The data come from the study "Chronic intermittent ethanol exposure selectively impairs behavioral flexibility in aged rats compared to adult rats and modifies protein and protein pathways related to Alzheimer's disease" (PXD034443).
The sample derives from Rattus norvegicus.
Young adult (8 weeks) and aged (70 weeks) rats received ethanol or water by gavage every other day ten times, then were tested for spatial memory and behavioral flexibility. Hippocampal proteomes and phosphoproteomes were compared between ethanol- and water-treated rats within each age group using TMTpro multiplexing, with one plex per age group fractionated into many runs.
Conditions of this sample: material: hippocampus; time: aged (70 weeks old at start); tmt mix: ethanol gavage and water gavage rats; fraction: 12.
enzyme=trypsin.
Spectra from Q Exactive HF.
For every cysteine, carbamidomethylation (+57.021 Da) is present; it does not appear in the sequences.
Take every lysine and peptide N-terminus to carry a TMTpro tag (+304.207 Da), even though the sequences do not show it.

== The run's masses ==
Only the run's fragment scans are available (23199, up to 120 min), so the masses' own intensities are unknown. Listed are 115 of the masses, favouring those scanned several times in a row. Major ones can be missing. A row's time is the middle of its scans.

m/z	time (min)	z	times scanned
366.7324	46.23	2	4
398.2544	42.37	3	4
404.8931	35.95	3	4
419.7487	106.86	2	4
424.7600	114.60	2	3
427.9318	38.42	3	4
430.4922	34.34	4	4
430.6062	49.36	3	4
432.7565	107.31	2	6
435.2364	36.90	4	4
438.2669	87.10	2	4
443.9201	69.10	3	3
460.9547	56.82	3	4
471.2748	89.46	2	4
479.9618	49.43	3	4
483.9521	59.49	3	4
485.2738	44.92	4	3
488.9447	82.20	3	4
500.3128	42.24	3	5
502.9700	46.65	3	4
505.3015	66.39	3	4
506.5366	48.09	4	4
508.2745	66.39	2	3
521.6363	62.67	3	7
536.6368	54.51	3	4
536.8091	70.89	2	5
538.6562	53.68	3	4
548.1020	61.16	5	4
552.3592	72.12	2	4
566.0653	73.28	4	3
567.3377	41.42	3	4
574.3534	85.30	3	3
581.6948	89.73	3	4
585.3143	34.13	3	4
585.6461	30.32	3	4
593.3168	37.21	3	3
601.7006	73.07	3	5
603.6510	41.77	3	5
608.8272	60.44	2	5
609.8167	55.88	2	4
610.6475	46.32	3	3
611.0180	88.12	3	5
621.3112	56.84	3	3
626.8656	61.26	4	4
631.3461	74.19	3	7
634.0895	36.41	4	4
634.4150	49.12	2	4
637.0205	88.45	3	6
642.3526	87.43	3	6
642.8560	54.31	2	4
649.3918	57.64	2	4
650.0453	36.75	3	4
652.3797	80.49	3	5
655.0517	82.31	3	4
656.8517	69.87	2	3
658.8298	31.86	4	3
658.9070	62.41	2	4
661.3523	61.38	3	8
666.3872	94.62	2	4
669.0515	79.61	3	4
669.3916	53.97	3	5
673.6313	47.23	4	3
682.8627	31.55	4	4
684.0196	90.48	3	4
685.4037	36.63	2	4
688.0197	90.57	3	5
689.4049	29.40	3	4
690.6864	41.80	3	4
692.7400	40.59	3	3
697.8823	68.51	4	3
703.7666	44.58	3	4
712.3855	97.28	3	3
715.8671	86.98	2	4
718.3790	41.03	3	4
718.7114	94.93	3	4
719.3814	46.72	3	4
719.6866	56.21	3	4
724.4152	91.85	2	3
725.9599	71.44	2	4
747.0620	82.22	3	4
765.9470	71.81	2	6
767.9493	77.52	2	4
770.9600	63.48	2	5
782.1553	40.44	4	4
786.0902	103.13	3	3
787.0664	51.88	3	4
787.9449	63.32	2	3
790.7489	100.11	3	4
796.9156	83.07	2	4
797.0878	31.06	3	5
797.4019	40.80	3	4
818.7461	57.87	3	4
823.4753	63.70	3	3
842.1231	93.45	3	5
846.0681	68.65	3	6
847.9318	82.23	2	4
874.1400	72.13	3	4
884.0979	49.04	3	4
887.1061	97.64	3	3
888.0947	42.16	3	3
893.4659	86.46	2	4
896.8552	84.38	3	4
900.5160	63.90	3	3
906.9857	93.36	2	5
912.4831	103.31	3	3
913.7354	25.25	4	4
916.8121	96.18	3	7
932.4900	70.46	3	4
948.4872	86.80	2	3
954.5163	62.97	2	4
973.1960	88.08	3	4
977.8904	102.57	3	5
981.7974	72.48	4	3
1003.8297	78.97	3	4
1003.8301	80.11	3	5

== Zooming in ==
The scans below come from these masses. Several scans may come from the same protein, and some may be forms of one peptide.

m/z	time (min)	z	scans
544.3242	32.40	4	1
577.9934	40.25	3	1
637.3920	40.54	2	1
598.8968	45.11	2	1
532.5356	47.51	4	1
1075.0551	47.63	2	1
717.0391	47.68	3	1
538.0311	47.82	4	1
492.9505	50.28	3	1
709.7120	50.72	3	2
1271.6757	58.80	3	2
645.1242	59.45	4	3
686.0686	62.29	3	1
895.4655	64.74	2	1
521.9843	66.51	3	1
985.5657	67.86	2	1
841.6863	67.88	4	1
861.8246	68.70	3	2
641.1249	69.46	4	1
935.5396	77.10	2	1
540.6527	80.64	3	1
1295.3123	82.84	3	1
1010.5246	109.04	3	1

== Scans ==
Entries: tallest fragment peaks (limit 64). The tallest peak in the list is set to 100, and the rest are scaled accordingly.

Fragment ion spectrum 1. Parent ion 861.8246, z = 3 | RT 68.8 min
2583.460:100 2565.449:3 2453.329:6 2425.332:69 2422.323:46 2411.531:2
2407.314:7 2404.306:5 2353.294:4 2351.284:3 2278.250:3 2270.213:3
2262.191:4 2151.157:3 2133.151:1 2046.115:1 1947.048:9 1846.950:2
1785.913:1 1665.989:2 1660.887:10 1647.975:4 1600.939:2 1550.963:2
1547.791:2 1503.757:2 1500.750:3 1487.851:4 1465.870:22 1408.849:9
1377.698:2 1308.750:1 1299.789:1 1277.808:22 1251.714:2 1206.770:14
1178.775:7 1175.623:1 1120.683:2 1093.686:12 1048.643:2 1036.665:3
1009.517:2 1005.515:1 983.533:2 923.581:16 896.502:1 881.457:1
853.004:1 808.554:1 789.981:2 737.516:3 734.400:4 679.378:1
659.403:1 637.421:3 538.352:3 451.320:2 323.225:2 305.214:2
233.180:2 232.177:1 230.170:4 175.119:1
Best match: KADIGIAMGISGSDVSK with a sodium ion in place of a proton (+21.982 Da); the site is not settled (confidence 90%)
Protein: Sodium/potassium-transporting ATPase subunit alpha-2 (Atp1a2, P06686)
Labelled peaks:
305.21	tag ion
451.32	y(1)
538.35	y(2)
637.42	y(3)
737.52	b(1)
789.98	b(10)^2+
808.55	b(2)
853.00	b(12)-H2O^2+
923.58	b(3)
1005.52	y(7)
1036.67	b(4)
1093.69	b(5)
1175.62	y(9)
1178.78	a(6)
1206.77	b(6)
1277.81	b(7)
1377.70	y(11)
1408.85	b(8)
1465.87	b(9)
1547.79	y(13)
1647.98	b(11)-H2O
1660.89	y(14)
1665.99	b(11)
1846.95	y(16)
1947.05	b(14)
2046.12	b(15)
2133.15	b(16)
2583.46	prec

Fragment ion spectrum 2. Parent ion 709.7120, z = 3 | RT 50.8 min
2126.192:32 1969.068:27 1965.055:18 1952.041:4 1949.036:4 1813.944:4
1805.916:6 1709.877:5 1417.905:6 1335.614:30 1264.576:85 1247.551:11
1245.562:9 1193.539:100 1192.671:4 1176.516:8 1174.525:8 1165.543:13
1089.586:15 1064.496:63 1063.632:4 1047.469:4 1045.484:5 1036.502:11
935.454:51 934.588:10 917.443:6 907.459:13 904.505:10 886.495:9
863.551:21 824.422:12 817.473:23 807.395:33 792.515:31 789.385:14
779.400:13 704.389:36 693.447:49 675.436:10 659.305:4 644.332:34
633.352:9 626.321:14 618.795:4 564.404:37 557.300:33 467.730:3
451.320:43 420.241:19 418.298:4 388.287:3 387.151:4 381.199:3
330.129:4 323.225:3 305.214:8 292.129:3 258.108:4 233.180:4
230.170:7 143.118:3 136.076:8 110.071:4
Best match: DHSYQEEAAVELK (confidence 99%)
Protein: Myelin-oligodendrocyte glycoprotein (Mog, Q63345)
Labelled peaks:
110.07	imm H
136.08	imm Y
258.11	internal-QE
292.13	internal-YQ
305.21	tag ion
330.13	internal-EEA
387.15	internal-QEE
420.24	b(1)
451.32	y(1)
557.30	b(2)
564.40	y(2)
626.32	b(3)-H2O
644.33	b(3)
659.31	b(9)-H2O^2+
675.44	y(3)-H2O
693.45	y(3)
779.40	a(4)
789.39	b(4)-H2O
792.52	y(4)
807.40	b(4)
863.55	y(5)
907.46	a(5)
917.44	b(5)-H2O
934.59	y(6)
935.45	b(5)
1036.50	a(6)
1047.47	b(6)-NH3
1063.63	y(7)
1064.50	b(6)
1165.54	a(7)
1176.52	b(7)-NH3
1192.67	y(8)
1193.54	b(7)
1247.55	b(8)-NH3
1264.58	b(8)
1335.61	b(9)

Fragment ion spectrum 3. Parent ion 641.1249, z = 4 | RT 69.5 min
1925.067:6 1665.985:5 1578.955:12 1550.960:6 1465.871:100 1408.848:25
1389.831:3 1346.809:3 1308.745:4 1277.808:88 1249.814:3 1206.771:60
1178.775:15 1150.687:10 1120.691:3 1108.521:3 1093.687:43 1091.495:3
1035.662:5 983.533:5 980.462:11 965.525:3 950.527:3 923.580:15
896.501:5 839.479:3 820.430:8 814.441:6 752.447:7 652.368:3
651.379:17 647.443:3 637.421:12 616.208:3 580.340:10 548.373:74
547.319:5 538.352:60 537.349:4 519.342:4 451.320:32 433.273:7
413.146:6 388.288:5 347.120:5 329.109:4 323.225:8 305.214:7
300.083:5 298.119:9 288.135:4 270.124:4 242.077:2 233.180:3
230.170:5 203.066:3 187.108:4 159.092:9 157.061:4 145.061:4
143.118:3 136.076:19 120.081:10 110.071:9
Against scan 1, this peptide measures about 21.98 Da lighter. The peaks in common include scan 1's b(6), b(7), b(8), b(9), b(11), y(1), y(2) and y(3). Moved by the same mass: that scan's b(14) to 1925.07, y(7) to 983.53.
Best match: KADIGIAMGISGSDVSK (confidence 99%)
Protein: Sodium/potassium-transporting ATPase subunit alpha-2 (Atp1a2, P06686)
Labelled peaks:
145.06	internal-SG
187.11	internal-VS
203.07	internal-SD
305.21	tag ion
347.12	internal-SGSD
451.32	y(1)
538.35	y(2)
637.42	y(3)
752.45	y(4)
839.48	y(5)
896.50	y(6)
923.58	b(3)
965.53	y(7)-H2O
983.53	y(7)
1093.69	b(5)
1178.78	a(6)
1206.77	b(6)
1249.81	a(7)
1277.81	b(7)
1408.85	b(8)
1465.87	b(9)
1550.96	a(10)
1578.96	b(10)
1665.99	b(11)
1925.07	b(14)

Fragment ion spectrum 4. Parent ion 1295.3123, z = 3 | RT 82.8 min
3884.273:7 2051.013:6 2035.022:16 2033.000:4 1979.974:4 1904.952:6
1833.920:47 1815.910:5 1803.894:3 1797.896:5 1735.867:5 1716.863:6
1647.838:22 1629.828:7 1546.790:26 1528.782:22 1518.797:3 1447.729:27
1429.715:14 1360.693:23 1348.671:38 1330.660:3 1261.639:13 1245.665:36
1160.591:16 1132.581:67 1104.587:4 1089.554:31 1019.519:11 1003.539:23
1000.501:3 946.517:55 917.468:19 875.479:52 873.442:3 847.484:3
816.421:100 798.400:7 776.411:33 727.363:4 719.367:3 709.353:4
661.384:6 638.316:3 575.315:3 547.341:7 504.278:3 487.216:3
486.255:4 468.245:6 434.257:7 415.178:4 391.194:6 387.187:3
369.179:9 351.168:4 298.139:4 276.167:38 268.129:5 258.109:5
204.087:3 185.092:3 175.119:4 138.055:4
Best match: EINDVAGEIDSVTSSGTAPSTTVSTAATTPGSAIDTR (confidence 99%)
Protein: Centrosomal protein 170 (Cep170, A0A0G2K315)
Labelled peaks:
175.12	y(1)
185.09	internal-PS
258.11	internal-AGE
276.17	y(2)
387.19	internal-PSTT
391.19	y(3)
434.26	b(1)
486.26	internal-PSTTV
504.28	y(4)
547.34	b(2)
575.32	y(5)
661.38	b(3)
719.37	y(7)
776.41	b(4)
816.42	y(8)
847.48	a(5)
875.48	b(5)
917.47	y(9)
946.52	b(6)
1000.50	y(10)-H2O
1003.54	b(7)
1089.55	y(11)
1104.59	a(8)
1132.58	b(8)
1160.59	y(12)
1245.67	b(9)
1261.64	y(13)
1330.66	y(14)-H2O
1348.67	y(14)
1360.69	b(10)
1429.72	b(11)-H2O
1447.73	b(11)
1518.80	a(12)
1528.78	b(12)-H2O
1546.79	b(12)
1629.83	b(13)-H2O
1647.84	b(13)
1716.86	b(14)-H2O
1803.89	b(15)-H2O
1815.91	y(19)-H2O
1833.92	y(19)
1904.95	y(20)
1979.97	b(17)
2033.00	b(18)-H2O
2051.01	b(18)

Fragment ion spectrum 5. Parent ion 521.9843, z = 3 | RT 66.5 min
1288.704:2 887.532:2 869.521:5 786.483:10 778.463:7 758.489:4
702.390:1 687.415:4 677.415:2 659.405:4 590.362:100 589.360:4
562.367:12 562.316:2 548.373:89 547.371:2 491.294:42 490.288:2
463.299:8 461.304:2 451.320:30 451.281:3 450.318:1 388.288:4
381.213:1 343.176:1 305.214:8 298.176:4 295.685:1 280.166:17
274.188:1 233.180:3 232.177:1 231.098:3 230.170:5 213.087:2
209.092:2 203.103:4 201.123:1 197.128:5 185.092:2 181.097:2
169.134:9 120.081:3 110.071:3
Best match: WVPVTEPK (confidence 99%)
Protein: B-cell CLL/lymphoma 7 protein family member A (Bcl7a, A0A0G2K1R2)
Labelled peaks:
169.13	internal-VP-CO
197.13	internal-VP
201.12	internal-VT
203.10	internal-TE-CO
213.09	internal-TE-H2O
231.10	internal-TE
280.17	internal-PVT-H2O
298.18	internal-PVT
305.21	tag ion
451.32	y(1)
463.30	a(1)
491.29	b(1)
548.37	y(2)
562.37	a(2)
590.36	b(2)
659.41	y(3)-H2O
677.42	y(3)
687.42	b(3)
758.49	a(4)
778.46	y(4)
786.48	b(4)
869.52	b(5)-H2O
887.53	b(5)

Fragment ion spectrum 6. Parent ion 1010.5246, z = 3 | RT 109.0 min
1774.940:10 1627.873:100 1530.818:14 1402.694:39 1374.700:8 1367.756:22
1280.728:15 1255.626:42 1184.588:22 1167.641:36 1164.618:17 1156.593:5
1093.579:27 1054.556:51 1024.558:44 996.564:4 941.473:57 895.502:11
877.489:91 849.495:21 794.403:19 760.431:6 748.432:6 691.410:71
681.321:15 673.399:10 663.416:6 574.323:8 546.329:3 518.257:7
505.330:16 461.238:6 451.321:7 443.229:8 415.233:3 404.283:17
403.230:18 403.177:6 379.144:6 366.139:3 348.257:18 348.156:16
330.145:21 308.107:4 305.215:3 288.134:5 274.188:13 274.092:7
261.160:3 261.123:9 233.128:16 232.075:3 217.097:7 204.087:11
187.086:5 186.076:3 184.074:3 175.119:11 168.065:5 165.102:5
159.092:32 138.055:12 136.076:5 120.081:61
Best match: VTWWFCAFPYSLLIFIYDEVR (confidence 99%)
Protein: Sodium/potassium-transporting ATPase subunit alpha-2 (Atp1a2, P06686)
Labelled peaks:
120.08	imm F
136.08	imm Y
159.09	imm W
175.12	y(1)
232.08	internal-CA
233.13	internal-PY-CO
261.12	internal-PY
261.16	internal-IF
274.19	y(2)
288.13	internal-TW
305.22	tag ion
308.11	internal-FC
330.15	internal-PYS-H2O
348.16	internal-PYS
379.14	internal-FCA
403.23	y(3)
404.28	b(1)
461.24	internal-PYSL
505.33	b(2)
518.26	y(4)
574.32	internal-PYSLL
663.42	a(3)
673.40	b(3)-H2O
681.32	y(5)
691.41	b(3)
794.40	y(6)
849.50	a(4)
877.49	b(4)
941.47	y(7)
996.56	a(5)
1024.56	b(5)
1054.56	y(8)
1156.59	a(6)
1167.64	y(9)
1184.59	b(6)
1255.63	b(7)
1280.73	y(10)
1367.76	y(11)
1374.70	a(8)
1402.69	b(8)
1530.82	y(12)
1627.87	y(13)
1774.94	y(14)

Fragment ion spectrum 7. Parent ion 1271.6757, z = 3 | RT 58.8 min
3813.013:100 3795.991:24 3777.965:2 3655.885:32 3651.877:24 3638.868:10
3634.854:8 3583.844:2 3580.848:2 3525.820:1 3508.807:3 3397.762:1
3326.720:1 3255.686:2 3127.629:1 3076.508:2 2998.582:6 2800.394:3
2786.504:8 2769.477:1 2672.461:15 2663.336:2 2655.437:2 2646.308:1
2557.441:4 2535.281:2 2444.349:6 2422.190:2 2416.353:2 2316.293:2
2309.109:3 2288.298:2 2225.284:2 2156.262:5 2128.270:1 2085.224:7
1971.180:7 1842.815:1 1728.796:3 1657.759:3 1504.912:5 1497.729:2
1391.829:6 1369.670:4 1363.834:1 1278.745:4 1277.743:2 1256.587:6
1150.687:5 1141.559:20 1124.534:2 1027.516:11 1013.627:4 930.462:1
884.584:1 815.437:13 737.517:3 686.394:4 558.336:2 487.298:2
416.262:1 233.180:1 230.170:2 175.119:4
Best match: unknown

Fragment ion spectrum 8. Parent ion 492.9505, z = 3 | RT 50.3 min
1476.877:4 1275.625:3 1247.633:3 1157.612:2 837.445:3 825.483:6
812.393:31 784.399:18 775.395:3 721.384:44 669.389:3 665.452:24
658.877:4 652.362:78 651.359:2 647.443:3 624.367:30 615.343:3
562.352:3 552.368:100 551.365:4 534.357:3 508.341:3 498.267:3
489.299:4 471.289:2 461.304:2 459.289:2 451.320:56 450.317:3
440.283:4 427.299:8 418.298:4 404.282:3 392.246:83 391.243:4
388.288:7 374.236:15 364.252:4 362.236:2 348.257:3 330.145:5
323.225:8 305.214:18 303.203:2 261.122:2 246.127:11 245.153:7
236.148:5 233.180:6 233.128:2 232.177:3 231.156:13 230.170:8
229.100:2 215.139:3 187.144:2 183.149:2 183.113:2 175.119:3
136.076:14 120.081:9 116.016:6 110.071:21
Best match: SPYCITK (confidence 99%)
Protein: D-beta-hydroxybutyrate dehydrogenase, mitochondrial (Bdh1, P29147)
Labelled peaks:
136.08	imm Y
187.14	internal-IT-CO
215.14	internal-IT
233.13	internal-PY-CO
261.12	internal-PY
305.21	tag ion
364.25	a(1)
392.25	b(1)
451.32	y(1)
461.30	a(2)
471.29	b(2)-H2O
489.30	b(2)
534.36	y(2)-H2O
552.37	y(2)
624.37	a(3)
647.44	y(3)-H2O
652.36	b(3)
665.45	y(3)
784.40	a(4)
812.39	b(4)
825.48	y(4)

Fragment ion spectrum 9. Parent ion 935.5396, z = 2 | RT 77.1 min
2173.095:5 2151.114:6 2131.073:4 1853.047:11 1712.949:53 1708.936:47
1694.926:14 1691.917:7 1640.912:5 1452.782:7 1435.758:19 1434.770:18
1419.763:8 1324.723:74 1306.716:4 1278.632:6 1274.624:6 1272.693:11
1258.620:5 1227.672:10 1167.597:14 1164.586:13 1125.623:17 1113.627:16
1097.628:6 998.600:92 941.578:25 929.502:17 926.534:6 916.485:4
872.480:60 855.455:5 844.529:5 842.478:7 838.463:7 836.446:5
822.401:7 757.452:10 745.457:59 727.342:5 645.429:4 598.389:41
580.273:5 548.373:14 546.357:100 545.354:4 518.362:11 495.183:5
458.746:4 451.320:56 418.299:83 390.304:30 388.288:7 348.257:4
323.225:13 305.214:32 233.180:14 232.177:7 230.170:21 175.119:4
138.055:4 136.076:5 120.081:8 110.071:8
Best match: IQPNDGPVFFK (confidence 99%)
Protein: CB1 cannabinoid receptor-interacting protein 1 (Cnrip1, Q5M7A7)
Labelled peaks:
120.08	imm F
305.21	tag ion
390.30	a(1)
418.30	b(1)
451.32	y(1)
518.36	a(2)
546.36	b(2)
580.27	internal-PNDGPV
598.39	y(2)
745.46	y(3)
757.45	b(4)
844.53	y(4)
855.46	b(5)-NH3
872.48	b(5)
926.53	prec-H2O^2+
929.50	b(6)
941.58	y(5)
998.60	y(6)
1097.63	a(8)
1113.63	y(7)
1125.62	b(8)
1227.67	y(8)
1272.69	b(9)
1306.72	y(9)-H2O
1324.72	y(9)
1419.76	b(10)
1434.77	y(10)-H2O
1435.76	y(10)-NH3
1452.78	y(10)

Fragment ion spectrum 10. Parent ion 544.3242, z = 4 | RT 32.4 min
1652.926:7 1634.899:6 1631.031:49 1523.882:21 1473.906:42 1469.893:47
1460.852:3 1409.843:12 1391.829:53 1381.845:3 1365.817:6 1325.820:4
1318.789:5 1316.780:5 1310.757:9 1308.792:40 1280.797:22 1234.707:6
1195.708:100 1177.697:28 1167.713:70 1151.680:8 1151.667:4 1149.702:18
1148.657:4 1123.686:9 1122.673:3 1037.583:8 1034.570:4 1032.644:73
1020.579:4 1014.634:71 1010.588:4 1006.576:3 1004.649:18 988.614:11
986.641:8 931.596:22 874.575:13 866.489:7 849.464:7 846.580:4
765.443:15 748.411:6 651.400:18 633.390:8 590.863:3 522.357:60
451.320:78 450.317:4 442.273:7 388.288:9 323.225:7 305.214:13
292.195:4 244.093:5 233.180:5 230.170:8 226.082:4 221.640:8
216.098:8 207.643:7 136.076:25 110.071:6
Best match: HKGTYLTNEAK (confidence 99%)
Protein: Cell adhesion molecule 2 (Cadm2, Q1WIM2)
Labelled peaks:
110.07	imm H
136.08	imm Y
216.10	internal-TN
221.64	b(1)^2+
226.08	internal-NE-H2O
244.09	internal-NE
292.20	b(2)^3+
305.21	tag ion
442.27	b(1)
451.32	y(1)
522.36	y(2)
633.39	y(3)-H2O
651.40	y(3)
748.41	y(4)-NH3
765.44	y(4)
846.58	a(2)
849.46	y(5)-NH3
866.49	y(5)
874.58	b(2)
931.60	b(3)
1004.65	a(4)
1014.63	b(4)-H2O
1032.64	b(4)
1167.71	a(5)
1177.70	b(5)-H2O
1195.71	b(5)
1280.80	a(6)
1308.79	b(6)
1381.85	a(7)
1391.83	b(7)-H2O
1409.84	b(7)
1523.88	b(8)
1652.93	b(9)

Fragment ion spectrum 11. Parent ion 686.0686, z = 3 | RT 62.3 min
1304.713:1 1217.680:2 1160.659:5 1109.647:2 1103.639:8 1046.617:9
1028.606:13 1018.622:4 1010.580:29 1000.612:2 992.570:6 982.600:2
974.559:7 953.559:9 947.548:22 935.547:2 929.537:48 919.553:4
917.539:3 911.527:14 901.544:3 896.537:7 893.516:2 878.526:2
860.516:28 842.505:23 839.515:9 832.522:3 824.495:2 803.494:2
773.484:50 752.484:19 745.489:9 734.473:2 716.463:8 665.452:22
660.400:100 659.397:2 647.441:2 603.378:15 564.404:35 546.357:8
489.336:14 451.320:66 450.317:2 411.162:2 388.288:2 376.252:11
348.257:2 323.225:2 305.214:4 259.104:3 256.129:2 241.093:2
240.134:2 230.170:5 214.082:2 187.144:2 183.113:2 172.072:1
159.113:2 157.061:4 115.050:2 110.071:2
Best match: AIGGGLSSVGGGSSTIK (confidence 99%)
Protein: Keratin, type II cytoskeletal 6A (KRT6A, P02538, Homo sapiens) (or a close relative), a common contaminant
Labelled peaks:
115.05	internal-GG
172.07	internal-GGG
259.10	internal-GGGS
305.21	tag ion
348.26	a(1)
376.25	b(1)
451.32	y(1)
489.34	b(2)
546.36	b(3)
564.40	y(2)
603.38	b(4)
647.44	y(3)-H2O
660.40	b(5)
665.45	y(3)
734.47	y(4)-H2O
745.49	a(6)
752.48	y(4)
773.48	b(6)
832.52	a(7)
839.52	y(5)
842.51	b(7)-H2O
860.52	b(7)
878.53	y(6)-H2O
896.54	y(6)
919.55	a(8)
929.54	b(8)-H2O
935.55	y(7)-H2O
947.55	b(8)
953.56	y(7)
992.57	y(8)-H2O
1010.58	y(8)
1018.62	a(9)
1028.61	b(9)-H2O
1046.62	b(9)
1103.64	b(10)
1109.65	y(9)
1160.66	b(11)
1217.68	b(12)
1304.71	b(13)

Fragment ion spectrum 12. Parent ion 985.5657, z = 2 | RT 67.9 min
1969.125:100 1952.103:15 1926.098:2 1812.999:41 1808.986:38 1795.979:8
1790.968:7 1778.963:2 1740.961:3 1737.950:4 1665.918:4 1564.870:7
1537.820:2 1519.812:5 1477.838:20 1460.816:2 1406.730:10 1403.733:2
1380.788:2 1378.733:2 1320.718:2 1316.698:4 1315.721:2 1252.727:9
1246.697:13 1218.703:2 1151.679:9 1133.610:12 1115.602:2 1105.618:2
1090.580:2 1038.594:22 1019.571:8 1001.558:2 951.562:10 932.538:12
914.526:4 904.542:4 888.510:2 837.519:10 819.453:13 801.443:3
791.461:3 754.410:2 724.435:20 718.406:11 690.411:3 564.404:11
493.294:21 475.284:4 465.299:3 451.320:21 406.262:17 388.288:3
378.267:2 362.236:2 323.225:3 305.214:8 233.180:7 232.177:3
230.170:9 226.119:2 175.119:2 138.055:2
Best match: TSPQTLSNLCLK (confidence 99%)
Protein: Protein argonaute-1 (Ago1, A0A8I5Y871)
Labelled peaks:
226.12	internal-PQ
305.21	tag ion
378.27	a(1)
406.26	b(1)
451.32	y(1)
465.30	a(2)
475.28	b(2)-H2O
493.29	b(2)
564.40	y(2)
690.41	a(4)
718.41	b(4)
724.44	y(3)
791.46	a(5)
801.44	b(5)-H2O
819.45	b(5)
837.52	y(4)
904.54	a(6)
914.53	b(6)-H2O
932.54	b(6)
951.56	y(5)
1001.56	b(7)-H2O
1019.57	b(7)
1038.59	y(6)
1105.62	a(8)
1115.60	b(8)-H2O
1133.61	b(8)
1151.68	y(7)
1218.70	a(9)
1246.70	b(9)
1252.73	y(8)
1378.73	a(10)
1380.79	y(9)
1406.73	b(10)
1460.82	y(10)-NH3
1477.84	y(10)
1519.81	b(11)
1564.87	y(11)

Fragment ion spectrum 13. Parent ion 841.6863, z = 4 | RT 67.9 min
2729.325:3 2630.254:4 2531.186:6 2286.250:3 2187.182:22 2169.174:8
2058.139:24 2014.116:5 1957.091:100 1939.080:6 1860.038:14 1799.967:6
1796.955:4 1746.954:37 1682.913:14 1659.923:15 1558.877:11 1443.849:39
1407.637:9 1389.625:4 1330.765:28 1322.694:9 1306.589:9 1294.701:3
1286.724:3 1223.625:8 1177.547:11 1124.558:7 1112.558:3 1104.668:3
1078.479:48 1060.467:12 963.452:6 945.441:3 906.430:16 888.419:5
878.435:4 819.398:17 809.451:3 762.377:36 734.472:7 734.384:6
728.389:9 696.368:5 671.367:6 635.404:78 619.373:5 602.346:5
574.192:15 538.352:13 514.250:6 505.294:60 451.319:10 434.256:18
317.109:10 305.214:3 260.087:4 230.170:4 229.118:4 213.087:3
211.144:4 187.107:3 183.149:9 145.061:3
Best match: EAPCGSGDVETPLSTDIPERDVVPSK (confidence 99%)
Protein: CRACD like (Cracdl, A0A8I6AQQ3)
Labelled peaks:
145.06	internal-GS
183.15	internal-PL-CO
211.14	internal-PL
229.12	internal-VE
260.09	internal-SGD
305.21	tag ion
317.11	internal-GSGD
434.26	b(1)
451.32	y(1)
505.29	b(2)
514.25	internal-PLSTD
538.35	y(2)
574.19	internal-PCGSGD
602.35	b(3)
635.40	y(3)
696.37	internal-PERDVV
734.38	a(4)
734.47	y(4)
762.38	b(4)
819.40	b(5)
878.44	a(6)
888.42	b(6)-H2O
906.43	b(6)
945.44	b(7)-H2O
963.45	b(7)
1060.47	b(8)-H2O
1078.48	b(8)
1104.67	y(7)
1177.55	b(9)
1306.59	b(10)
1330.77	y(9)
1389.63	b(11)-H2O
1407.64	b(11)
1443.85	y(10)
1558.88	y(11)
1659.92	y(12)
1746.95	y(13)
1860.04	y(14)
1939.08	y(15)-H2O
1957.09	y(15)
2058.14	y(16)
2169.17	y(17)-H2O
2187.18	y(17)
2286.25	y(18)
2531.19	b(21)
2630.25	b(22)
2729.33	b(23)

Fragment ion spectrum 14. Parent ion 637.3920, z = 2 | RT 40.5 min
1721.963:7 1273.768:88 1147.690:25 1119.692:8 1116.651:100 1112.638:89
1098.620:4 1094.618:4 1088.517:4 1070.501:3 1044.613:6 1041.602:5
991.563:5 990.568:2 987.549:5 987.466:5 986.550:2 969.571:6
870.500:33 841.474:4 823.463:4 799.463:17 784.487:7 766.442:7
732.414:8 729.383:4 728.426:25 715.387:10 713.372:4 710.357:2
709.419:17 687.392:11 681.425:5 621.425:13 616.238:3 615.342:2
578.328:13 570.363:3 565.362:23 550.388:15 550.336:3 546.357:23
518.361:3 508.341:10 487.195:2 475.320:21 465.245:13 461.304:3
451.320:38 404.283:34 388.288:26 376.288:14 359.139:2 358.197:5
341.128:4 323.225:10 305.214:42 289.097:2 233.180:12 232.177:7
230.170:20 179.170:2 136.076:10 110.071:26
Best match: VAAYGGK (confidence 99%)
Protein: Heparan sulfate proteoglycan 2 (Hspg2, F1LTJ5)
Labelled peaks:
136.08	imm Y
305.21	tag ion
376.29	a(1)
404.28	b(1)
451.32	y(1)
475.32	b(2)
508.34	y(2)
518.36	a(3)
546.36	b(3)
565.36	y(3)
681.43	a(4)
709.42	b(4)
728.43	y(4)
766.44	b(5)
799.46	y(5)
823.46	b(6)
870.50	y(6)
1273.77	prec
Probably co-isolated: CIHKPTCQEYAVK, 4+, precursor 637.36. Ions: y(2) 550.39, b(2) 578.33, y(3) 621.43, b(3) 715.39, y(4) 784.49, b(4) 1147.69

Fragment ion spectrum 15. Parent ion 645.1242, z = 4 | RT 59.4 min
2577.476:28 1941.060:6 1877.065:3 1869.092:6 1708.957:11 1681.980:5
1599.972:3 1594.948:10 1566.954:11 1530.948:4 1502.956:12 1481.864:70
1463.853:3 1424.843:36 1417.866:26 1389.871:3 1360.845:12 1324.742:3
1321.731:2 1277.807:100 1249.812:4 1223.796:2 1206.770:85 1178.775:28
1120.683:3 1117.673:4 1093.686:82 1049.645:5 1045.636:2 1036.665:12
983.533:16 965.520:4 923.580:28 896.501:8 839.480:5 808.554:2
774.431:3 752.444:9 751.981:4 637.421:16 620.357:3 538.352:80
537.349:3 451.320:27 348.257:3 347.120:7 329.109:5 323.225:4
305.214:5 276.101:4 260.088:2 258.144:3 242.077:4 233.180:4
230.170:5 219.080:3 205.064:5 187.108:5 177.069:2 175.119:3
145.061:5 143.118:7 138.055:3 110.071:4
Against scan 3, the neutral mass is about 16.00 Da heavier. The peaks in common include scan 3's b(7), y(1), y(2), y(3), y(4), y(5), y(6) and y(7). Shifted by that mass: scan 3's b(8) to 1424.84, b(9) to 1481.86, b(10) to 1594.95, b(11) to 1681.98, b(14) to 1941.06.
Best match: KADIGIAM(ox)GISGSDVSK (confidence 99%)
Protein: Sodium/potassium-transporting ATPase subunit alpha-2 (Atp1a2, P06686)
Labelled peaks:
145.06	internal-SG
177.07	internal-M(ox)G-CO
187.11	internal-VS
205.06	internal-M(ox)G
219.08	internal-AM(ox)
242.08	internal-GSD-H2O
258.14	internal-GIS
260.09	internal-GSD
276.10	internal-AM(ox)G
305.21	tag ion
347.12	internal-SGSD
451.32	y(1)
538.35	y(2)
637.42	y(3)
752.44	y(4)
808.55	b(2)
839.48	y(5)
896.50	y(6)
923.58	b(3)
965.52	y(7)-H2O
983.53	y(7)
1036.67	b(4)
1093.69	b(5)
1178.78	a(6)
1206.77	b(6)
1249.81	a(7)
1277.81	b(7)
1360.85	b(8)-CH4SO
1417.87	b(9)-CH4SO
1424.84	b(8)
1463.85	b(9)-H2O
1481.86	b(9)
1530.95	b(10)-CH4SO
1566.95	a(10)
1594.95	b(10)
1681.98	b(11)
1877.07	b(14)-CH4SO
1941.06	b(14)
2577.48	prec

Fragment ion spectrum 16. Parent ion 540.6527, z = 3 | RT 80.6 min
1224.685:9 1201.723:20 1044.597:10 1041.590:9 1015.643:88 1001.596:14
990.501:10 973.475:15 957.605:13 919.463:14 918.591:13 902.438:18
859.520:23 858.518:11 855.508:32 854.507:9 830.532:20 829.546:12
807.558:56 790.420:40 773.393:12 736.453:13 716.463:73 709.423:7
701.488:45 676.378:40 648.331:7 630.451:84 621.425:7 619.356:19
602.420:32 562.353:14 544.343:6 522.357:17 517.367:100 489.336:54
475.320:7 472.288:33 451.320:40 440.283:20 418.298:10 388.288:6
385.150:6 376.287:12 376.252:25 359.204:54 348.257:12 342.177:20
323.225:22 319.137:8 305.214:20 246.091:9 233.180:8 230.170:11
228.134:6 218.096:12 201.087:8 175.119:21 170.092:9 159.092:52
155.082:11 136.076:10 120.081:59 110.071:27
Best match: VILAENGFLPSR (confidence 98%)
Protein: Sodium/potassium-transporting ATPase subunit alpha-2 (Atp1a2, P06686)
Labelled peaks:
120.08	imm F
175.12	y(1)
201.09	internal-AE
228.13	y(4)-NH3^2+
305.21	tag ion
342.18	y(3)-NH3
359.20	y(3)
376.29	a(1)
472.29	y(4)
517.37	b(2)
619.36	y(5)
630.45	b(3)
676.38	y(6)
701.49	b(4)
773.39	y(7)-NH3
790.42	y(7)
830.53	b(5)
902.44	y(8)-NH3
919.46	y(8)
973.48	y(9)-NH3
990.50	y(9)
1001.60	b(7)

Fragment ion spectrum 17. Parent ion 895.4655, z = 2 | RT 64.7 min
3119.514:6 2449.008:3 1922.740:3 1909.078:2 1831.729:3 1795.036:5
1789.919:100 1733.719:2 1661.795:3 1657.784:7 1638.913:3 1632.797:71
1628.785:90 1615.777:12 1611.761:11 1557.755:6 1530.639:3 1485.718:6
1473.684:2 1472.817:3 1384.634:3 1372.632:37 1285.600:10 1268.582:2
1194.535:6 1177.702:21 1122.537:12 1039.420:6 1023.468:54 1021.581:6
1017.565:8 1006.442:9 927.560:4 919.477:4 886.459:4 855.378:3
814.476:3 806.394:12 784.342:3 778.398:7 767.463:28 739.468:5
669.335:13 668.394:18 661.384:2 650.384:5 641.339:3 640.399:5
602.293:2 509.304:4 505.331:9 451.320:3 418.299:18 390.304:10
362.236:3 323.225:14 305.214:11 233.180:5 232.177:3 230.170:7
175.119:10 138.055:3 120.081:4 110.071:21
Best match: ISYVPAASFQSCR (confidence 99%)
Protein: Reticulon-4 receptor (Rtn4r, Q99M75)
Labelled peaks:
120.08	imm F
175.12	y(1)
305.21	tag ion
390.30	a(1)
418.30	b(1)
505.33	b(2)
602.29	internal-PAASFQ
640.40	a(3)
650.38	b(3)-H2O
668.39	b(3)
739.47	a(4)
767.46	b(4)
784.34	y(6)
855.38	y(7)
886.46	prec-H2O^2+
1006.44	y(9)-NH3
1023.47	y(9)
1122.54	y(10)
1268.58	y(11)-NH3
1285.60	y(11)
1372.63	y(12)
1789.92	prec

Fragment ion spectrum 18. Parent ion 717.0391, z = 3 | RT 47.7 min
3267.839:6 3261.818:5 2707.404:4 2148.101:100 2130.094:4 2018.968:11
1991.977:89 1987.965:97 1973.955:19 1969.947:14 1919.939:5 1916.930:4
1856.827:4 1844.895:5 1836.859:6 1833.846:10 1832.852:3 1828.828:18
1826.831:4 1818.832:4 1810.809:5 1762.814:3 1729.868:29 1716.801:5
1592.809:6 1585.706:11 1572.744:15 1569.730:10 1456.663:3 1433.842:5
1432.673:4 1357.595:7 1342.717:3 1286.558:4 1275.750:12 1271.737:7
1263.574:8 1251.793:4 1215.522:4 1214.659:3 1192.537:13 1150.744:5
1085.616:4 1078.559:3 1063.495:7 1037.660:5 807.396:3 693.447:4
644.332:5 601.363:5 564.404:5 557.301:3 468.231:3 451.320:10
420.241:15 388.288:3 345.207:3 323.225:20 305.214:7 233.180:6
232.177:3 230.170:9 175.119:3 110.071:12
Against scan 2, the neutral mass is about 21.98 Da heavier. Recurring here: that scan's b(1), b(2), b(3), b(4), y(1), y(2) and y(3). Moved by the same mass: scan 2's b(7) to 1215.52, b(8) to 1286.56, b(9) to 1357.60, y(7) to 1085.62, y(8) to 1214.66.
Best match: DHSYQEEAAVELK with a sodium ion in place of a proton (+21.982 Da); the site is not settled (confidence 90%)
Protein: Myelin-oligodendrocyte glycoprotein (Mog, Q63345)
Labelled peaks:
110.07	imm H
305.21	tag ion
420.24	b(1)
451.32	y(1)
468.23	b(5)^2+
557.30	b(2)
564.40	y(2)
644.33	b(3)
693.45	y(3)
807.40	b(4)
1085.62	y(7)
1214.66	y(8)
1215.52	b(7)
1286.56	b(8)
1342.72	y(9)
1357.60	b(9)
1456.66	b(10)
1585.71	b(11)
1592.81	y(11)
1729.87	y(12)

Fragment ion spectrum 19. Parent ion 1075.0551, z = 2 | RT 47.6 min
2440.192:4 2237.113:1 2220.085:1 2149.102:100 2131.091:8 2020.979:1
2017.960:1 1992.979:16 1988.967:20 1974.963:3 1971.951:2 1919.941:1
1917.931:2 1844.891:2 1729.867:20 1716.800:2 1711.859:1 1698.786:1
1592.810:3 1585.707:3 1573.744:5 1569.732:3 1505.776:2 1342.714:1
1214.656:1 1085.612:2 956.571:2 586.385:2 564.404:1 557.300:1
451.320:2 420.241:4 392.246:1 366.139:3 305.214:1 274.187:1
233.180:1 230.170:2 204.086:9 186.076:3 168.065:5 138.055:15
The same neutral mass as scan 18, in a different charge state and at about the same time. A modification may sit on another residue here, which would move the fragments between the two sites. The peaks in common include that scan's b(11), y(1), y(2), y(7), y(8), y(9), y(11) and y(12).
Best match: DHSYQEEAAVELK plus a sodium ion in place of a proton (+21.982 Da), site not determined (confidence 90%)
Protein: Myelin-oligodendrocyte glycoprotein (Mog, Q63345)
Labelled peaks:
305.21	tag ion
392.25	a(1)
420.24	b(1)
451.32	y(1)
557.30	b(2)
564.40	y(2)
956.57	y(6)
1085.61	y(7)
1214.66	y(8)
1342.71	y(9)
1505.78	y(10)
1585.71	b(11)
1592.81	y(11)
1698.79	b(12)
1711.86	y(12)-H2O
1729.87	y(12)
2149.10	prec

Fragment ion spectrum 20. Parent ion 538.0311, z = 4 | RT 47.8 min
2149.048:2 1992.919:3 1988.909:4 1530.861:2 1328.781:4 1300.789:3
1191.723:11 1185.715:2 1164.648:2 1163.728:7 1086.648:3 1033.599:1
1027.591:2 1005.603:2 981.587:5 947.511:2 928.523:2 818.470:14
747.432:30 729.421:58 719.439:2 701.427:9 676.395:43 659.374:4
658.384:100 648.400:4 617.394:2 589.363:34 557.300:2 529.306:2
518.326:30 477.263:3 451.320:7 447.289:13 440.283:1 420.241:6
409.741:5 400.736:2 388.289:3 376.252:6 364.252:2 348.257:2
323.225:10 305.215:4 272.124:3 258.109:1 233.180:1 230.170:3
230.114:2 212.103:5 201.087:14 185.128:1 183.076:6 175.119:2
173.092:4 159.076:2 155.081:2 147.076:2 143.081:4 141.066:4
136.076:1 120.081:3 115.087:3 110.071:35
Best match: no reliable match

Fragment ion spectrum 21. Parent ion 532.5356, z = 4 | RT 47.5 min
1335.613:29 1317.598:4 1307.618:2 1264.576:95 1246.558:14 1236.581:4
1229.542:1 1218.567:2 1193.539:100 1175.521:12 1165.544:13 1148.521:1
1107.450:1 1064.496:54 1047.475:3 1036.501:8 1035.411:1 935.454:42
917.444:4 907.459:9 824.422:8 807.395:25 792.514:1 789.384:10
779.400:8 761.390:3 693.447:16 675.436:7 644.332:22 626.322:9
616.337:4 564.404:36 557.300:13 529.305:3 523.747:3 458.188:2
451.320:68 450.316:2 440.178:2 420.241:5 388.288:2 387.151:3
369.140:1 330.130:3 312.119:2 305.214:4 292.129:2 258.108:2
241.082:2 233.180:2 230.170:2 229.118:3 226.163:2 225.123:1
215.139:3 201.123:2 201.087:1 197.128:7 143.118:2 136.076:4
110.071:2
The same neutral mass as scan 2, in a different charge state, but 3 min earlier. The peaks in common include that scan's b(6), b(7), b(8), b(9), y(1), y(2), y(3) and y(4).
Best match: DHSYQEEAAVELK (confidence 99%)
Protein: Myelin-oligodendrocyte glycoprotein (Mog, Q63345)
Labelled peaks:
110.07	imm H
136.08	imm Y
201.09	internal-EA
201.12	internal-VE-CO
226.16	y(1)^2+
229.12	internal-VE
258.11	internal-QE
292.13	internal-YQ
305.21	tag ion
312.12	internal-EEA-H2O
330.13	internal-EEA
369.14	internal-QEE-H2O
387.15	internal-QEE
420.24	b(1)
451.32	y(1)
458.19	internal-QEEA
523.75	b(6)-H2O^2+
529.31	a(2)
557.30	b(2)
564.40	y(2)
616.34	a(3)
626.32	b(3)-H2O
644.33	b(3)
675.44	y(3)-H2O
693.45	y(3)
779.40	a(4)
789.38	b(4)-H2O
792.51	y(4)
807.40	b(4)
907.46	a(5)
917.44	b(5)-H2O
935.45	b(5)
1036.50	a(6)
1047.48	b(6)-NH3
1064.50	b(6)
1165.54	a(7)
1175.52	b(7)-H2O
1193.54	b(7)
1236.58	a(8)
1246.56	b(8)-H2O
1264.58	b(8)
1307.62	a(9)
1317.60	b(9)-H2O
1335.61	b(9)

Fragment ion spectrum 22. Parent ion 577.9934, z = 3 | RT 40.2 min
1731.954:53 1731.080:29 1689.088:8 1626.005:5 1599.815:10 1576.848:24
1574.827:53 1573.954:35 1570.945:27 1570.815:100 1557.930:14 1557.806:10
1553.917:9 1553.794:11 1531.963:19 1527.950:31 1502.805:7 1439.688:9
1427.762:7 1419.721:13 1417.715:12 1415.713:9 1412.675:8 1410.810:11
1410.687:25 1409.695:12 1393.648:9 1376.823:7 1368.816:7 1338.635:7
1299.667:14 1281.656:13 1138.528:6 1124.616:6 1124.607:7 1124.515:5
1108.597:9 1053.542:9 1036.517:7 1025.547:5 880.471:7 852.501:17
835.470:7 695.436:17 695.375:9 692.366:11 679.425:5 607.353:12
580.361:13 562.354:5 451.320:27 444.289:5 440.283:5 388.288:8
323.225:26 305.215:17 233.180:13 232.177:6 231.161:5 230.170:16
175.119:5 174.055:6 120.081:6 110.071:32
Best match: RYPGGW(diox)VEK (confidence 40%)
Protein: Sodium/potassium-transporting ATPase subunit alpha-2 (Atp1a2, P06686), if the peptide is right
Labelled peaks:
231.16	b(1)^2+
305.22	tag ion
451.32	y(1)
562.35	y(2)-H2O
580.36	y(2)
607.35	b(2)-NH3
679.43	y(3)
835.47	b(5)
880.47	y(4)-NH3
1025.55	a(6)
1036.52	b(6)-NH3
1053.54	b(6)
1108.60	y(7)
1281.66	b(8)
1731.95	prec

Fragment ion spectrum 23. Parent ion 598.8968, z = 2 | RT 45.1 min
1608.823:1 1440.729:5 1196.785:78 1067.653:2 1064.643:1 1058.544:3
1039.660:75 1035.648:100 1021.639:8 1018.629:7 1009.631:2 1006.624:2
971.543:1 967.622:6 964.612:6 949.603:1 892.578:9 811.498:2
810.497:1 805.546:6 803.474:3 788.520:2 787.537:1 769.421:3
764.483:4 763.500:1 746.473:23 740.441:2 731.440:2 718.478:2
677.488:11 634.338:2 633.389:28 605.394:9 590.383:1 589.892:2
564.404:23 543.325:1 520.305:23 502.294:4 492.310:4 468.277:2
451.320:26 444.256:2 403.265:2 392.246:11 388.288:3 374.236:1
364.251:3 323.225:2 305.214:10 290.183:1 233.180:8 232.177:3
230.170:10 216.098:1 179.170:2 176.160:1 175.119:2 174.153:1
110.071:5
Best match: unidentified

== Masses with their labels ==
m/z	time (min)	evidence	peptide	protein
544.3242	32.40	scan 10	HKGTYLTNEAK	Cadm2
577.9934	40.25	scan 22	RYPGGW(diox)VEK (only a guess)	Atp1a2, if the peptide is right
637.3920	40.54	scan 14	VAAYGGK	Hspg2
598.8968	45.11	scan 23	unlabelled	-
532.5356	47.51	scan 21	DHSYQEEAAVELK	Mog
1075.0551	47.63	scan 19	DHSYQEEAAVELK plus a sodium ion in place of a proton (+21.982 Da), site not determined	Mog
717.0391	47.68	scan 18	DHSYQEEAAVELK, carrying a sodium ion in place of a proton (+21.982 Da) at an undetermined site	Mog
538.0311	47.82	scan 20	unlabelled	-
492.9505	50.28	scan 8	SPYCITK	Bdh1
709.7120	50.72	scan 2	DHSYQEEAAVELK	Mog
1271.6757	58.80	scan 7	unlabelled	-
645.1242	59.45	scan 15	KADIGIAM(ox)GISGSDVSK	Atp1a2
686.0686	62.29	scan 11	AIGGGLSSVGGGSSTIK	KRT6A of Homo sapiens (or a close relative), a contaminant
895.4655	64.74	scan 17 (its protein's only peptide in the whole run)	ISYVPAASFQSCR	Rtn4r (rests on one peptide)
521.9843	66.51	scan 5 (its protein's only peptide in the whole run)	WVPVTEPK	Bcl7a (rests on one peptide)
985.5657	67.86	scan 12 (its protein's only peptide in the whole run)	TSPQTLSNLCLK	Ago1 (rests on one peptide)
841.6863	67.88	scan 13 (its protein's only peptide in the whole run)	EAPCGSGDVETPLSTDIPERDVVPSK	Cracdl (rests on one peptide)
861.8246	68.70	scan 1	KADIGIAMGISGSDVSK with a sodium ion in place of a proton (+21.982 Da); the site is not settled	Atp1a2
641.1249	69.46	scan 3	KADIGIAMGISGSDVSK	Atp1a2
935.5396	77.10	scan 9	IQPNDGPVFFK	Cnrip1
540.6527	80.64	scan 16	VILAENGFLPSR	Atp1a2
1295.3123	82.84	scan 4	EINDVAGEIDSVTSSGTAPSTTVSTAATTPGSAIDTR	Cep170
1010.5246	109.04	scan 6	VTWWFCAFPYSLLIFIYDEVR	Atp1a2

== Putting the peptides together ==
- Scans 1, 3, 6, 15 and 16: 3 peptides of Sodium/potassium-transporting ATPase subunit alpha-2 (Atp1a2, P06686). These scans cover residues 724-740, 868-879 and 982-1002 of its 1020 residues. Scan 22 may belong here too.